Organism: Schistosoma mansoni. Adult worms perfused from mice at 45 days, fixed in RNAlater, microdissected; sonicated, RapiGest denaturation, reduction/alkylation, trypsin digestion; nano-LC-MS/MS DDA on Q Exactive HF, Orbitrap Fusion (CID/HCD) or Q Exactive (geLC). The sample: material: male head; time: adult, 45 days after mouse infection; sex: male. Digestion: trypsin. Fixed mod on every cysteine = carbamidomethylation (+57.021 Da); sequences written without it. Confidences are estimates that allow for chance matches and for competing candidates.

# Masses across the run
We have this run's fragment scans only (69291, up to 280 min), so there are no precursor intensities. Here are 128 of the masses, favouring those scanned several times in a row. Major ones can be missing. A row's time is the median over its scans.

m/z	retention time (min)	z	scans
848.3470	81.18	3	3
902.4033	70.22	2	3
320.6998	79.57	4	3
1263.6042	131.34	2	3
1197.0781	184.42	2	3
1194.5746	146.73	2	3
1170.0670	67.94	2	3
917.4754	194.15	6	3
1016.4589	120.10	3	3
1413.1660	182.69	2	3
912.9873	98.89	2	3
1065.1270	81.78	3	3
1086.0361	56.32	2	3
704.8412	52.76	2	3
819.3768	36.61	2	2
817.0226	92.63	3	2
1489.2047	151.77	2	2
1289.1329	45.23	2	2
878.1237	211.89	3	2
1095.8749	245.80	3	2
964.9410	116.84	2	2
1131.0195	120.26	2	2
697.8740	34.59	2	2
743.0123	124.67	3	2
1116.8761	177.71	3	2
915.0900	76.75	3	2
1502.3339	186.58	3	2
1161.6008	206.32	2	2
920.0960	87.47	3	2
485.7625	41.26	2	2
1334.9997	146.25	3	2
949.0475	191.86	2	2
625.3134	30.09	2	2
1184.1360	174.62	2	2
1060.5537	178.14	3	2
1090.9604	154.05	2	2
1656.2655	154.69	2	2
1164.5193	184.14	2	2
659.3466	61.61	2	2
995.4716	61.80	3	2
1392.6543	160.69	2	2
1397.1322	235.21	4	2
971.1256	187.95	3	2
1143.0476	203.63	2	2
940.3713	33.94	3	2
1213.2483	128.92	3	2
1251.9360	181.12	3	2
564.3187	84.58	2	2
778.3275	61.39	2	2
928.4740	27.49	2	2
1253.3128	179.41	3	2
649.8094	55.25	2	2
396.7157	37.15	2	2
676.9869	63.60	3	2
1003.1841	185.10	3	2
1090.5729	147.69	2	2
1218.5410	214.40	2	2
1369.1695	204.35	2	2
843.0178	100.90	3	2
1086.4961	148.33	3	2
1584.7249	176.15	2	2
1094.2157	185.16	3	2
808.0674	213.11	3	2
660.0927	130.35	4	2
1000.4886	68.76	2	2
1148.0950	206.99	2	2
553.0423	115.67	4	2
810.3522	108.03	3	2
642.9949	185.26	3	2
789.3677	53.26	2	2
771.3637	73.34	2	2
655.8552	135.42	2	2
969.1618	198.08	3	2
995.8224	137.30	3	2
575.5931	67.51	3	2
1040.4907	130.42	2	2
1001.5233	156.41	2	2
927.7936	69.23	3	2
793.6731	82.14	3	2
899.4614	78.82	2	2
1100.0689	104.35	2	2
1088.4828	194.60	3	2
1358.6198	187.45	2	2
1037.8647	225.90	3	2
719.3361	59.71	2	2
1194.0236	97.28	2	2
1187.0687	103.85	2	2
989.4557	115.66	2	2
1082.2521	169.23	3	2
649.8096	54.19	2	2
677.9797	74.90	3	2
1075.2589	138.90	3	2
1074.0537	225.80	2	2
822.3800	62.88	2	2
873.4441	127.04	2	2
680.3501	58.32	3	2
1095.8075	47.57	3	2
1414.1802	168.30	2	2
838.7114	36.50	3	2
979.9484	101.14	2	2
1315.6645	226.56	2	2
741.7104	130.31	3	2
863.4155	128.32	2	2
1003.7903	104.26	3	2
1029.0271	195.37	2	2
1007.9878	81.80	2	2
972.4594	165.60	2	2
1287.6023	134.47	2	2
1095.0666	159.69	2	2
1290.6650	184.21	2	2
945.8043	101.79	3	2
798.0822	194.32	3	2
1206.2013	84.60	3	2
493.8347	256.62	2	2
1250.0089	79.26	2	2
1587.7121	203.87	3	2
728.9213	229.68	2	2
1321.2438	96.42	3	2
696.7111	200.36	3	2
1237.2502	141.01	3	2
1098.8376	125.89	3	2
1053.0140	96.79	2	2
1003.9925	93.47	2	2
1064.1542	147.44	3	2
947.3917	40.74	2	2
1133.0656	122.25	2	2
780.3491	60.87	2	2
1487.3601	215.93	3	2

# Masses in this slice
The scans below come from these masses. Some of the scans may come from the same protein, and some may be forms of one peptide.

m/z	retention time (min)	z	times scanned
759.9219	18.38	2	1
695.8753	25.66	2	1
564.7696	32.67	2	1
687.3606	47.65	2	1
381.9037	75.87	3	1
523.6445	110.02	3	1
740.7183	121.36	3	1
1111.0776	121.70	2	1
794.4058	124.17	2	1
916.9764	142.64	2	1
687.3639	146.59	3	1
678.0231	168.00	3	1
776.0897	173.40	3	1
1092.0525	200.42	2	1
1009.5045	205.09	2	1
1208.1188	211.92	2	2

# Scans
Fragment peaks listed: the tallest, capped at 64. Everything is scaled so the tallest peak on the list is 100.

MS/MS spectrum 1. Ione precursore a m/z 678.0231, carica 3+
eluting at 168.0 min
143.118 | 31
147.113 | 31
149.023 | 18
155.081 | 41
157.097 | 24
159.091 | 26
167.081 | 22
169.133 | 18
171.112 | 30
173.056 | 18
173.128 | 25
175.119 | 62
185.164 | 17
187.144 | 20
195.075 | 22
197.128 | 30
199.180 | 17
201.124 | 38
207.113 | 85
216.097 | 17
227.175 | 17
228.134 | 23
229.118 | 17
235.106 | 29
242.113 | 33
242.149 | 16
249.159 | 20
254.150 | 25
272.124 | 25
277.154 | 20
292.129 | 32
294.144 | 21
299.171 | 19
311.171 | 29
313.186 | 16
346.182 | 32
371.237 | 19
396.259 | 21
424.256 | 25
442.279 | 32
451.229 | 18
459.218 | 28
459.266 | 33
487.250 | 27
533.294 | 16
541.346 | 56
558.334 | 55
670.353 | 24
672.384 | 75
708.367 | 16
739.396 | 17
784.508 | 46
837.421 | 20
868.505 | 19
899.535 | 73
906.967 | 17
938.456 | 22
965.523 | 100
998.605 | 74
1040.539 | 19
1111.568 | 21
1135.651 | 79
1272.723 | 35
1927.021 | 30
Interpreted peaks: 147.113 y1 +K, 533.294 y5, 670.353 y6 +H, 1040.539 y9 +ELQ, 1111.568 y10 +A, 235.106 b2 +AY, 292.129 b3 +G, 207.113 a2
Sequence: AYGAGLLSSVAELQHALSDK via the M+2 peak
Confidence: probable, 85%

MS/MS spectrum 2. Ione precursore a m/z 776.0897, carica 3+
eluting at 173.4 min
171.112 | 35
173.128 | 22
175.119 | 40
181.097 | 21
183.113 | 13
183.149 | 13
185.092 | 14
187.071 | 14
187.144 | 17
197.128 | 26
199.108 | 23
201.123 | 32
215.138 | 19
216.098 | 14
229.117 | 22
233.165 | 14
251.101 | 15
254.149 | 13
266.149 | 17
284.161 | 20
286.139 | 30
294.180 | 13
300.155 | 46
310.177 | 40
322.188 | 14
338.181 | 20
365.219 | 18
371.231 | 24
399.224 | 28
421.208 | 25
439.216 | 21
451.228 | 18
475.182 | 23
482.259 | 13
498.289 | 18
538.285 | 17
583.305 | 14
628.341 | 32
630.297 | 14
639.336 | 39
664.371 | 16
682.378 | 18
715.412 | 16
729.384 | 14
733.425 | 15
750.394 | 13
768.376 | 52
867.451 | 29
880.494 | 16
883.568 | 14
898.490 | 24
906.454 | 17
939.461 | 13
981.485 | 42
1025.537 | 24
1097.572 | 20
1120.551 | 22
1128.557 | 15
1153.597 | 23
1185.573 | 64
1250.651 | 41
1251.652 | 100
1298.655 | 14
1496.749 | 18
Interpreted peaks: 175.119 y1 +R, 201.123 b2 +VT, 729.384 b7, 183.113 b2-H2O, 284.161 b3-H2O, 173.128 a2
Sequence: VTTAARERILHAGGEIITFDR
Confidence: outside chance, 35%

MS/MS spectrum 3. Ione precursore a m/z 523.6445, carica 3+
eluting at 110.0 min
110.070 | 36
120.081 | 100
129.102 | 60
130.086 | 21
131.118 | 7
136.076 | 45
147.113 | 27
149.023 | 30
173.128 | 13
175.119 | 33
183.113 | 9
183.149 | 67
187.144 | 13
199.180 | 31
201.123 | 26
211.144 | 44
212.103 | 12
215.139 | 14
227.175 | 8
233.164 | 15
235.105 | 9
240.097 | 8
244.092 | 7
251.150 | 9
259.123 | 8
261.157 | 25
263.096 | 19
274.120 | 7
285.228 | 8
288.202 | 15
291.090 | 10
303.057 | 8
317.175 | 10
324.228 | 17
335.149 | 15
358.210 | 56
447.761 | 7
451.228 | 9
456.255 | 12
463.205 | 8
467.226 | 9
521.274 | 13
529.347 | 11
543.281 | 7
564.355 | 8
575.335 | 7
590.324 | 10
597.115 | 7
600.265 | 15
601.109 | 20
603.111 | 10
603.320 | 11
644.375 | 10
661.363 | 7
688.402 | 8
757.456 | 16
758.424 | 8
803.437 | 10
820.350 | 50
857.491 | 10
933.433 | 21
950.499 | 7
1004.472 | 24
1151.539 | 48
Interpreted peaks: 147.113 y1 +K, 261.157 y2 +N, 358.210 y3 +P, 521.274 y4 +Y, 274.120 b2 +LC, 129.102 y1-H2O, 130.086 y1-NH3, 136.076 imm Y
Sequence: LCKPLLPILYPNK
Confidence: probable, 90%
Looks chimeric with: LPPLFAIGYHQCR (3+, m/z 524.61): 175.119 y1, 211.144 b2, 335.149 y2, 600.265 y4, 820.350 y6, 933.433 y7, 1004.472 y8, 1151.539 y9

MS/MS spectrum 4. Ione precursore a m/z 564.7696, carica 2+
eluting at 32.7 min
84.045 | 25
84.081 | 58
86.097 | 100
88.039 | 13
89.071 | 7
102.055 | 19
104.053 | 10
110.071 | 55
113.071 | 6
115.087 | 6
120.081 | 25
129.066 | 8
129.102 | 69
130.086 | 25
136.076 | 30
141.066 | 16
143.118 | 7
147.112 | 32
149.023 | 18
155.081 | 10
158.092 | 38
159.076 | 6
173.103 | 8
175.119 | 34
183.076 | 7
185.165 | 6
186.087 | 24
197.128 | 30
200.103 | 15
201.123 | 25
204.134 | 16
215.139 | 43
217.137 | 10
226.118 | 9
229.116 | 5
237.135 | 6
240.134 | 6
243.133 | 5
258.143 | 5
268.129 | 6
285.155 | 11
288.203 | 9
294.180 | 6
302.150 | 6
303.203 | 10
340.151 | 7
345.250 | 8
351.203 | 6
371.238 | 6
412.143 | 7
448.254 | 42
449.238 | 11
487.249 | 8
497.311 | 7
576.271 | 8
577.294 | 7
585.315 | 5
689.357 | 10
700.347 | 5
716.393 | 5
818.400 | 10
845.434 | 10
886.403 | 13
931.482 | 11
Interpreted peaks: 147.112 y1 +K, 294.180 y2 +F, 351.203 y3 +G, 448.254 y4 +P, 585.315 y5 +H, 700.347 y6 +D, 886.403 y8 +DA, 243.133 b2 +EL, 129.102 y1-H2O, 130.086 y1-NH3, 340.151 b3-H2O, 102.055 a1, 215.139 a2, 302.150 internal PGF, 84.045 imm E-H2O, 84.081 imm K-NH3, 86.097 imm L/I, 88.039 imm D, 110.071 imm H, 120.081 imm F
Sequence: ELDADHPGFK
Confidence: secure, 99%

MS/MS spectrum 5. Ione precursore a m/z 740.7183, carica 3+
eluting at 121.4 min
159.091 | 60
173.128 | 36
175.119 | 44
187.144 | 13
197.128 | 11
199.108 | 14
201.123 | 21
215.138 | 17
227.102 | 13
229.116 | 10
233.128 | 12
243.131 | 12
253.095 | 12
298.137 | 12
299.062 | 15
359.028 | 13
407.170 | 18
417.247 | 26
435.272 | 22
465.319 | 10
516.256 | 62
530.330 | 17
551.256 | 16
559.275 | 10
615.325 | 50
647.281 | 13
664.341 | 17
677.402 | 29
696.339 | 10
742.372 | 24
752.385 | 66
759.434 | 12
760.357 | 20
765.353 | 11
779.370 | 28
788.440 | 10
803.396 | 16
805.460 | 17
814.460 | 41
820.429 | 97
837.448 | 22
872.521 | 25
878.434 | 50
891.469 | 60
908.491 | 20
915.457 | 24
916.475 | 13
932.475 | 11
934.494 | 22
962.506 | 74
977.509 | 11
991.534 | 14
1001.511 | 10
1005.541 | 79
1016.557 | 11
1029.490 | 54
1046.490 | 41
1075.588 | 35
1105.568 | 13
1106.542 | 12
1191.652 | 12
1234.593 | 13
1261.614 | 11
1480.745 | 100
Interpreted peaks: 187.144 y3++ +IIK, 1191.652 y10, 516.256 b4, 615.325 b5 +V, 752.385 b6 +H, 1029.490 b8 +YN
Sequence: RPFDVHYNPYTQSIEIIK
Confidence: probable, 90%

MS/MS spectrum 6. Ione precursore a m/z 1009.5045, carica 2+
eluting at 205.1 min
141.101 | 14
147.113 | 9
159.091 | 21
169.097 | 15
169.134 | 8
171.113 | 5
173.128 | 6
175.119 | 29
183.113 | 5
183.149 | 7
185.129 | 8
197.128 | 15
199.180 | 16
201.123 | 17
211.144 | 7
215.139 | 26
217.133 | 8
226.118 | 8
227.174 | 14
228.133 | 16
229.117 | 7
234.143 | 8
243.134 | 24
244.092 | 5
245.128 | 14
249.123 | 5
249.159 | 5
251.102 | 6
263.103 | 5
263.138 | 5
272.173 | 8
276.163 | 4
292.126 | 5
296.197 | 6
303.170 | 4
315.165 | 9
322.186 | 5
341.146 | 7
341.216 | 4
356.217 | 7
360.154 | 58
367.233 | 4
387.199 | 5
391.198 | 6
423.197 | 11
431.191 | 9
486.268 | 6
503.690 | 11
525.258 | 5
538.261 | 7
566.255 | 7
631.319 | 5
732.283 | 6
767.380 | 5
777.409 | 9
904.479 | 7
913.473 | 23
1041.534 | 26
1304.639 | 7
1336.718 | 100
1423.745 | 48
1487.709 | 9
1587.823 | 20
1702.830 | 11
Interpreted peaks: 175.119 y1 +R, 322.186 y2 +F, 538.261 y4 +SE, 913.473 y7 +YVI, 1041.534 y8 +Q, 1336.718 y11 +PVV, 1423.745 y12 +S, 169.097 b2 +AP, 431.191 b4 +FD, 141.101 a2, 296.197 internal PVV, 360.154 internal PFD, 391.198 internal VQY
Sequence: APFDYSPVVQYVISEFR via the M+1 peak
Confidence: secure, 99%

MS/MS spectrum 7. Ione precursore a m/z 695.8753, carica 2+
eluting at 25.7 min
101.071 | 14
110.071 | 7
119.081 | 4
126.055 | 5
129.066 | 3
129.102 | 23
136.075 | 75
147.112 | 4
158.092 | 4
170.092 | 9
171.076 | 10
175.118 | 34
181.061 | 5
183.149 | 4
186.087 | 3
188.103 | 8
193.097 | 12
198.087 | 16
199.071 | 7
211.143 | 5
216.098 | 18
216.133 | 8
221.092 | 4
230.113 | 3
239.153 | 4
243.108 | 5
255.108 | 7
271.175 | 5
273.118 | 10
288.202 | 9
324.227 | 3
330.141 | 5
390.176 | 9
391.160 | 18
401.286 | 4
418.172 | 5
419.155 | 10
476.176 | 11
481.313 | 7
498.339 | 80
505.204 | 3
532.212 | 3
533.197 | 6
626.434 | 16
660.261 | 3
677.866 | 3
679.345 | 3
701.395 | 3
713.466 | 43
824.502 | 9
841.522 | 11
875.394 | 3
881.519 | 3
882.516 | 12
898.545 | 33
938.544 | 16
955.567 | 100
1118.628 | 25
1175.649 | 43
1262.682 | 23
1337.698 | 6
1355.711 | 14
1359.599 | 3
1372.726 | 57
Interpreted peaks: 175.118 y1 +R, 288.202 y2 +L, 401.286 y3 +I, 498.339 y4 +P, 626.434 y5 +K, 713.466 y6 +S, 841.522 y7 +Q, 898.545 y8 +G, 955.567 y9 +G, 1118.628 y10 +Y, 1175.649 y11 +G, 1262.682 y12 +S, 216.098 b2 +QS, 273.118 b3 +G, 158.092 y1-NH3, 271.175 y2-NH3, 481.313 y4-NH3, 824.502 y7-NH3, 881.519 y8-NH3, 938.544 y9-NH3, 198.087 b2-H2O, 199.071 b2-NH3, 255.108 b3-H2O, 418.172 b4-H2O, 419.155 b4-NH3, 476.176 b5-NH3, 532.212 b6-H2O, 533.197 b6-NH3, 875.394 b9-H2O, 101.071 a1, 188.103 a2, 183.149 internal PI-CO, 186.087 internal GQ, 193.097 internal GY-CO, 211.143 internal PI, 216.133 internal SK, 221.092 internal GY, 243.108 internal GGQ, 324.227 internal PIL, 330.141 internal GGQS, 136.075 imm Y
Sequence: QSGYGGQSKPILR
Confidence: secure, 99%

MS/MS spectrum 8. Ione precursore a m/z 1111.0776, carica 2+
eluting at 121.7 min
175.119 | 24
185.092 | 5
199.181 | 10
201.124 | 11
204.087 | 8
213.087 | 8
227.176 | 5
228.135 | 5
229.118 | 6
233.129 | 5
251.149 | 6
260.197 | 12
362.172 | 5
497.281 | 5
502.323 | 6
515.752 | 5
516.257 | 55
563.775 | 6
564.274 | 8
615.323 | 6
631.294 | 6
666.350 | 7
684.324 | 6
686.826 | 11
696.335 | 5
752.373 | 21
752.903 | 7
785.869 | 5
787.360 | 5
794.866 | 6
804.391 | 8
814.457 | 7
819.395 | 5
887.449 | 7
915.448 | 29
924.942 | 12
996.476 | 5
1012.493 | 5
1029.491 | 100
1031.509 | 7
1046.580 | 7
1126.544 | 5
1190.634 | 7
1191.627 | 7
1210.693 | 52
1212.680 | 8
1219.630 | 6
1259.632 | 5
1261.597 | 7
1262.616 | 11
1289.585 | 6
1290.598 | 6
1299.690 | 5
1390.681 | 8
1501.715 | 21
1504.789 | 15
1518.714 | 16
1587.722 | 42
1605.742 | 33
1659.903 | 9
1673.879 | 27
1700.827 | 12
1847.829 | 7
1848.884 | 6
Interpreted peaks: 260.197 y2 +IK, 502.323 y4 +EI, 516.257 b4, 615.323 b5 +V, 915.448 b7 +HY, 1029.491 b8 +N, 1126.544 b9 +P, 563.775 b9++, 1518.714 b12 +YTQ, 1605.742 b13 +S, 686.826 b11-H2O++, 1587.722 b13-H2O, 794.866 b13-NH3++, 1700.827 b14-H2O, 887.449 a7, 199.181 internal II-CO, 201.124 internal SI, 227.176 internal II, 362.172 internal FDV, 564.274 b9++ isotope
Sequence: RPFDVHYNPYTQSIEIIK via the M+1 peak
Confidence: secure, 99%

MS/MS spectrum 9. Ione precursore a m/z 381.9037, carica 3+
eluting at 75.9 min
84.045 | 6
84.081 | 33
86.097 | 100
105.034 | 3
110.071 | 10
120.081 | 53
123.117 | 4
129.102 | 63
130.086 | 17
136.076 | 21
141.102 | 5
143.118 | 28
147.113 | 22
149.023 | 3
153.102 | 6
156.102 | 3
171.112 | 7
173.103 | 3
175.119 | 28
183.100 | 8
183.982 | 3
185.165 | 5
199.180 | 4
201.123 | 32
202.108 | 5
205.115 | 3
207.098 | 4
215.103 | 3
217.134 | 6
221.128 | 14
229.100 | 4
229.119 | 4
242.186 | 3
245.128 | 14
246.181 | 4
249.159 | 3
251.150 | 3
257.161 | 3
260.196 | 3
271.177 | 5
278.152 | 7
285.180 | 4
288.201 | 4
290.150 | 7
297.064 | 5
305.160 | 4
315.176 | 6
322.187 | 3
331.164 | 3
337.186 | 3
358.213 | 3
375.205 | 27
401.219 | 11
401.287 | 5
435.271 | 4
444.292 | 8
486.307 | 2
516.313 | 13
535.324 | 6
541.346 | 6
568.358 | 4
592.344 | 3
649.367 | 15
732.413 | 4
Interpreted peaks: 147.113 y1 +K, 278.152 y2 +M, 375.205 y3 +P, 732.413 y6 +PFI, 171.112 b2 +AV, 129.102 y1-H2O, 130.086 y1-NH3, 153.102 b2-H2O, 143.118 a2, 358.213 internal PFI, 486.307 internal IKPF, 84.081 imm K-NH3, 86.097 imm L/I, 120.081 imm F
Sequence: AVIKPFIPMK
Confidence: secure, 99%

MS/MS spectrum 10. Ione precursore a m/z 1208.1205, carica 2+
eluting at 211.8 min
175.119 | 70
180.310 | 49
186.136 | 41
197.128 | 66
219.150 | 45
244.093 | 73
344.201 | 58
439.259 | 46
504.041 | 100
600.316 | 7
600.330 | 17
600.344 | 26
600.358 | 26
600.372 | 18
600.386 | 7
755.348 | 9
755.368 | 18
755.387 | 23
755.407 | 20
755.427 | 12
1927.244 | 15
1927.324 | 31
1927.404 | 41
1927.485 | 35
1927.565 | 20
Interpreted peaks: none made
Sequence: no confident match

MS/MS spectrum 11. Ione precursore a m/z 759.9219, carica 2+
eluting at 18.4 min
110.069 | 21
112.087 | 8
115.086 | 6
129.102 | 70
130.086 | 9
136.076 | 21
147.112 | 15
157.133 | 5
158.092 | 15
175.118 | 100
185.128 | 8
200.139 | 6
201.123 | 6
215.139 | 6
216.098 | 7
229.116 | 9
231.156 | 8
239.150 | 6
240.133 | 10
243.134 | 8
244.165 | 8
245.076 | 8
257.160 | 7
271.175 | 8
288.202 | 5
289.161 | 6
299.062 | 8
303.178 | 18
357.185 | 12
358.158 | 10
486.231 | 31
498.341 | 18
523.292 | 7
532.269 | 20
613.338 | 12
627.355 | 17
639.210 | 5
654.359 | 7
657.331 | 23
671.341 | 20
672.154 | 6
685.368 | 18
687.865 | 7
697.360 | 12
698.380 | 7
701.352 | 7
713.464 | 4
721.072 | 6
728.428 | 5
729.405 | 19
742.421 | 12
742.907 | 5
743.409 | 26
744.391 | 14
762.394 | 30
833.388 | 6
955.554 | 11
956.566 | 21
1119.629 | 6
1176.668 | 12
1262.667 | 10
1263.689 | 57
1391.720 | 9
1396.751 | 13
Against scan 7, this peptide measures about 128.09 Da heavier. The peaks in common include scan 7's y1, y2, y4 and y6.
Interpreted peaks: 175.118 y1 +R, 288.202 y2 +L, 498.341 y4 +PI, 713.464 y6 +SK, 257.160 b2 +KQ, 158.092 y1-NH3, 271.175 y2-NH3, 239.150 b2-H2O, 240.133 b2-NH3, 112.087 imm R-NH3, 136.076 imm Y
Sequence: KQSGYGGQSKPILR
Confidence: probable, 90%

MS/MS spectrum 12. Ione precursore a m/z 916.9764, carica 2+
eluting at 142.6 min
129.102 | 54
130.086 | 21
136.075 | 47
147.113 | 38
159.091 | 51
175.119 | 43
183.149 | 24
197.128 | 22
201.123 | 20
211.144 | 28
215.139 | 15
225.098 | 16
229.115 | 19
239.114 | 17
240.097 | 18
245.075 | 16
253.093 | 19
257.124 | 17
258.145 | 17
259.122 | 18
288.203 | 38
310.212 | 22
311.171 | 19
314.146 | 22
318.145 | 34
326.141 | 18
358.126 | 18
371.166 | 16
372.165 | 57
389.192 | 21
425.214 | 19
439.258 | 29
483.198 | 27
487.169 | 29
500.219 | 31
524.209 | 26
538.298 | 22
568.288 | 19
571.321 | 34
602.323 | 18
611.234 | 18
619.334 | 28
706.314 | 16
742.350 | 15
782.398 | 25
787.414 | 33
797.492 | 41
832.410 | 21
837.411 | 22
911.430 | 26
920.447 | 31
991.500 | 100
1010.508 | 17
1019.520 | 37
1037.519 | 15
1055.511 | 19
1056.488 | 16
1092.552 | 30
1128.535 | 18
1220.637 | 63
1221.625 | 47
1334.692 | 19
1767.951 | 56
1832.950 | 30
Interpreted peaks: 147.113 y1 +K, 619.334 y5, 782.398 y6 +Y, 911.430 y7 +E, 1010.508 y8 +V, 1220.637 y10 +PI, 372.165 b3 +WGQ, 500.219 b4 +Q, 129.102 y1-H2O, 130.086 y1-NH3, 258.145 y2-H2O, 483.198 b4-NH3, 1832.950 parent, 310.212 internal PIV, 314.146 internal GQQ, 136.075 imm Y, 159.091 imm W
Sequence: WGQQIPIVEYTEIEK
Confidence: secure, 99%

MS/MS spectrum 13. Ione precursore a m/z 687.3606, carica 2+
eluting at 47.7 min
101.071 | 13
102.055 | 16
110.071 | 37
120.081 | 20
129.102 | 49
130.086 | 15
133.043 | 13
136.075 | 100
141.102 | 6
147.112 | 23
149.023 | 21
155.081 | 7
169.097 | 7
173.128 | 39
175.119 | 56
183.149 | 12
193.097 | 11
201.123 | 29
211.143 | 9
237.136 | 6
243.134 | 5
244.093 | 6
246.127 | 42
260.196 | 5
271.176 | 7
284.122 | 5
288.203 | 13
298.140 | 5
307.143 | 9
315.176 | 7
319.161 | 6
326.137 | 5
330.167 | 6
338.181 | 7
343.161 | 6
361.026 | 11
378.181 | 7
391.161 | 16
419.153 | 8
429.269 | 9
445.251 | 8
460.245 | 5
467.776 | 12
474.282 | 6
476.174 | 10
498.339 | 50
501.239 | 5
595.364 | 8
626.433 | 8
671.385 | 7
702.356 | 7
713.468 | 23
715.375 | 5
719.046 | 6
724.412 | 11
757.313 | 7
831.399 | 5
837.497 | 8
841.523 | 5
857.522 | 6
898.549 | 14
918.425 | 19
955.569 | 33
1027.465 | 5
Against scan 7, the neutral mass is about 17.03 Da lighter. The peaks in common include scan 7's y1, y2, y4, y5, y6, y7, y8 and y9.
Interpreted peaks: 175.119 y1 +R, 288.203 y2 +L, 498.339 y4 +PI, 626.433 y5 +K, 713.468 y6 +S, 841.523 y7 +Q, 898.549 y8 +G, 955.569 y9 +G, 419.153 b4, 476.174 b5 +G, 271.176 y2-NH3, 391.161 a4, 101.071 imm Q, 136.075 imm Y
Sequence: (pyro)-QSGYGGQSKPILR
Confidence: secure, 99%

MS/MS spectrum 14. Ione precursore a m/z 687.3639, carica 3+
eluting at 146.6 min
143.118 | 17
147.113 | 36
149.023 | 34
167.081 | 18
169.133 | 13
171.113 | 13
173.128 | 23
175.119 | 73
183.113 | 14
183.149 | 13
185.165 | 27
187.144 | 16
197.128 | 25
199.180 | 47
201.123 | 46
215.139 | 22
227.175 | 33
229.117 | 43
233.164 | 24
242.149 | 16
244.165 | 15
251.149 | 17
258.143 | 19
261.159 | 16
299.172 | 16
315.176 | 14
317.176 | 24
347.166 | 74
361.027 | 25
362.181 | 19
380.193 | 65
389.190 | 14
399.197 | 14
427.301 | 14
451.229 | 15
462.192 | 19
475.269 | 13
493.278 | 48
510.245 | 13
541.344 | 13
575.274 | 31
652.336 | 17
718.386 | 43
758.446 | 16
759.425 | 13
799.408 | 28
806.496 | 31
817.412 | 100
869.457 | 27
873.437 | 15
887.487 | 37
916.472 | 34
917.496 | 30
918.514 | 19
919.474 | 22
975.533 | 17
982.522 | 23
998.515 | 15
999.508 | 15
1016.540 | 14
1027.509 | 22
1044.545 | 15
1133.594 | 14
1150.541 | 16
Interpreted peaks: 175.119 y1 +R, 347.166 y3 +GD, 462.192 y4 +D, 575.274 y5 +L, 817.412 y7 +EL, 916.472 y8 +V, 1044.545 y9 +Q, 380.193 b3 +ELH, 493.278 b4 +L, 718.386 b7 +PGA, 1016.540 b10 +VAQ, 799.408 y7-H2O, 1027.509 y9-NH3, 362.181 b3-H2O, 475.269 b4-H2O, 315.176 b6-H2O++, 999.508 b10-NH3, 215.139 a2, 242.149 internal AVA, 299.172 internal VAQ
Sequence: ELHLPGAVAQQVELLDGDR
Confidence: secure, 99%

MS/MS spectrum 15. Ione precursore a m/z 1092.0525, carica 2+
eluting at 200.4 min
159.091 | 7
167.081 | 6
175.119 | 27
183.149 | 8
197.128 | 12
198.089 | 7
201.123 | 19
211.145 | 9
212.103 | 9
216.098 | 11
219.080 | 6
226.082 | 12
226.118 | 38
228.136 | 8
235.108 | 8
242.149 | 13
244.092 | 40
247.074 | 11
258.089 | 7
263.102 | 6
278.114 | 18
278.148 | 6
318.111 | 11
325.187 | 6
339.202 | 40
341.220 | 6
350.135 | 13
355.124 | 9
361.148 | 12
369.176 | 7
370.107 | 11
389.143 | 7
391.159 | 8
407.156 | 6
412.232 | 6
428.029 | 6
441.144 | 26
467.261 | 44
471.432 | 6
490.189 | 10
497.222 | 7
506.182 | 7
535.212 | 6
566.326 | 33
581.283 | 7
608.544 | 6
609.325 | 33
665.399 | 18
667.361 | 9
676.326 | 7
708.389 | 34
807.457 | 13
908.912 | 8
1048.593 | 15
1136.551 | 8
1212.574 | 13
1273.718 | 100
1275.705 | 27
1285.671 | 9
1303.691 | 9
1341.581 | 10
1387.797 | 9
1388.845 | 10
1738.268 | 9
Interpreted peaks: 609.325 y5, 708.389 y6 +V, 807.457 y7 +V, 1048.593 y9 +LQ, 1273.718 y11 +PQ, 535.212 b5, 389.143 b4-NH3, 339.202 internal LPQ, 350.135 internal SDF, 391.159 internal NEF, 407.156 internal YNE, 467.261 internal PQLQ, 506.182 internal NEFD, 566.326 internal PQLQV, 665.399 internal PQLQVV
Sequence: AGYNEFDLPQLQVVSDFLK
Confidence: probable, 90%

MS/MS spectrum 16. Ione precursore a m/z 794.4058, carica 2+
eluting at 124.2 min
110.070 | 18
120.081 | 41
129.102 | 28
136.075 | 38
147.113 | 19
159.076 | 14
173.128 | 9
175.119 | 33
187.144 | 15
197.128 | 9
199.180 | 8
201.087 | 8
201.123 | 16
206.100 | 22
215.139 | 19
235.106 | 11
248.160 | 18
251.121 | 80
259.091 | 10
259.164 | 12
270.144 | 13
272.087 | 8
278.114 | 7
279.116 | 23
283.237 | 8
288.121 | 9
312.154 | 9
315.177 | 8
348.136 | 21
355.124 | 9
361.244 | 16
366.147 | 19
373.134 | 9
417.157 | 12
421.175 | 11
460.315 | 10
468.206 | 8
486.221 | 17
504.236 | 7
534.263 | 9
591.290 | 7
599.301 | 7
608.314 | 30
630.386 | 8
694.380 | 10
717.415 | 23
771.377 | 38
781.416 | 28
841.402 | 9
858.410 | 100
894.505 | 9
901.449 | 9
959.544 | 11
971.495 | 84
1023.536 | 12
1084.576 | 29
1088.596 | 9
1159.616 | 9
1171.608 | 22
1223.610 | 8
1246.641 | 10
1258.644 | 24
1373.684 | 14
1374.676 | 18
Interpreted peaks: 175.119 y1 +R, 608.314 y6, 771.377 y7 +Y, 858.410 y8 +S, 971.495 y9 +L, 1084.576 y10 +L, 1171.608 y11 +S, 1258.644 y12 +S, 215.139 b2 +IT, 504.236 b5 +DSS, 534.263 y5-NH3, 591.290 y6-NH3, 197.128 b2-H2O, 312.154 b3-H2O, 486.221 b5-H2O, 599.301 b6-H2O, 187.144 a2, 159.076 internal GT, 173.128 internal SL-CO, 201.123 internal SL, 120.081 imm F, 136.075 imm Y
Sequence: ITDSSLLSYGTAGFR
Confidence: secure, 99%
Looks chimeric with: MFSAEEISSM(ox)VLTK (2+, m/z 794.88): 147.113 y1, 248.160 y2, 279.116 b2, 361.244 y3, 366.147 b3, 460.315 y4, 694.380 y6, 781.416 y7, 1023.536 y9, 1223.610 y11

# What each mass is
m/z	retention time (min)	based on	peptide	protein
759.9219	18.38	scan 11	KQSGYGGQSKPILR	60S ribosomal protein L44 (G4VMB5)
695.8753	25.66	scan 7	QSGYGGQSKPILR	60S ribosomal protein L44 (G4VMB5)
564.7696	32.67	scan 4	ELDADHPGFK	TPH
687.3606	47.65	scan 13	(pyro)-QSGYGGQSKPILR	60S ribosomal protein L44 (G4VMB5)
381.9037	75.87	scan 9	AVIKPFIPMK	TPH
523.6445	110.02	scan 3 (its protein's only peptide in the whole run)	LCKPLLPILYPNK	Isoamyl acetate-hydrolyzing esterase 1 homolog (G4LZC1) (rests on one peptide)
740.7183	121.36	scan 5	RPFDVHYNPYTQSIEIIK	TPH
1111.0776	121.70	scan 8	RPFDVHYNPYTQSIEIIK via the M+1 peak	TPH
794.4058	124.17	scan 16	ITDSSLLSYGTAGFR	Phosphoacetylglucosamine mutase (A0A3Q0KQQ5)
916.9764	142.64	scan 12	WGQQIPIVEYTEIEK	TPH
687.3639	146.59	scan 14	ELHLPGAVAQQVELLDGDR	Phosphoacetylglucosamine mutase (A0A3Q0KQQ5)
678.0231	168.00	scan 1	AYGAGLLSSVAELQHALSDK via the M+2 peak	TPH
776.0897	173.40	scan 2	VTTAARERILHAGGEIITFDR (only a guess)	-
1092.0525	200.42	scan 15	AGYNEFDLPQLQVVSDFLK	TPH
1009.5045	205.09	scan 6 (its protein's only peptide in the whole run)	APFDYSPVVQYVISEFR via the M+1 peak	Protein FMC1 homolog (G4VFF6) (rests on one peptide)
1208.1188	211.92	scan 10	unknown	-

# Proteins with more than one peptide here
- Scans 1, 4, 5, 8, 9, 12 and 15: 6 peptides of Tryptophan hydroxylase (TPH, O96370). These scans cover residues 166-175, 195-209, 242-260, 367-396 and 433-450 of its 497 residues.
- Scans 7, 11 and 13: 2 peptides of 60S ribosomal protein L44 (G4VMB5). These scans cover residues 46-59 of its 106 residues.
- Scans 14 and 16: 2 peptides of Phosphoacetylglucosamine mutase (A0A3Q0KQQ5). These scans cover residues 19-33 and 326-344 of its 593 residues.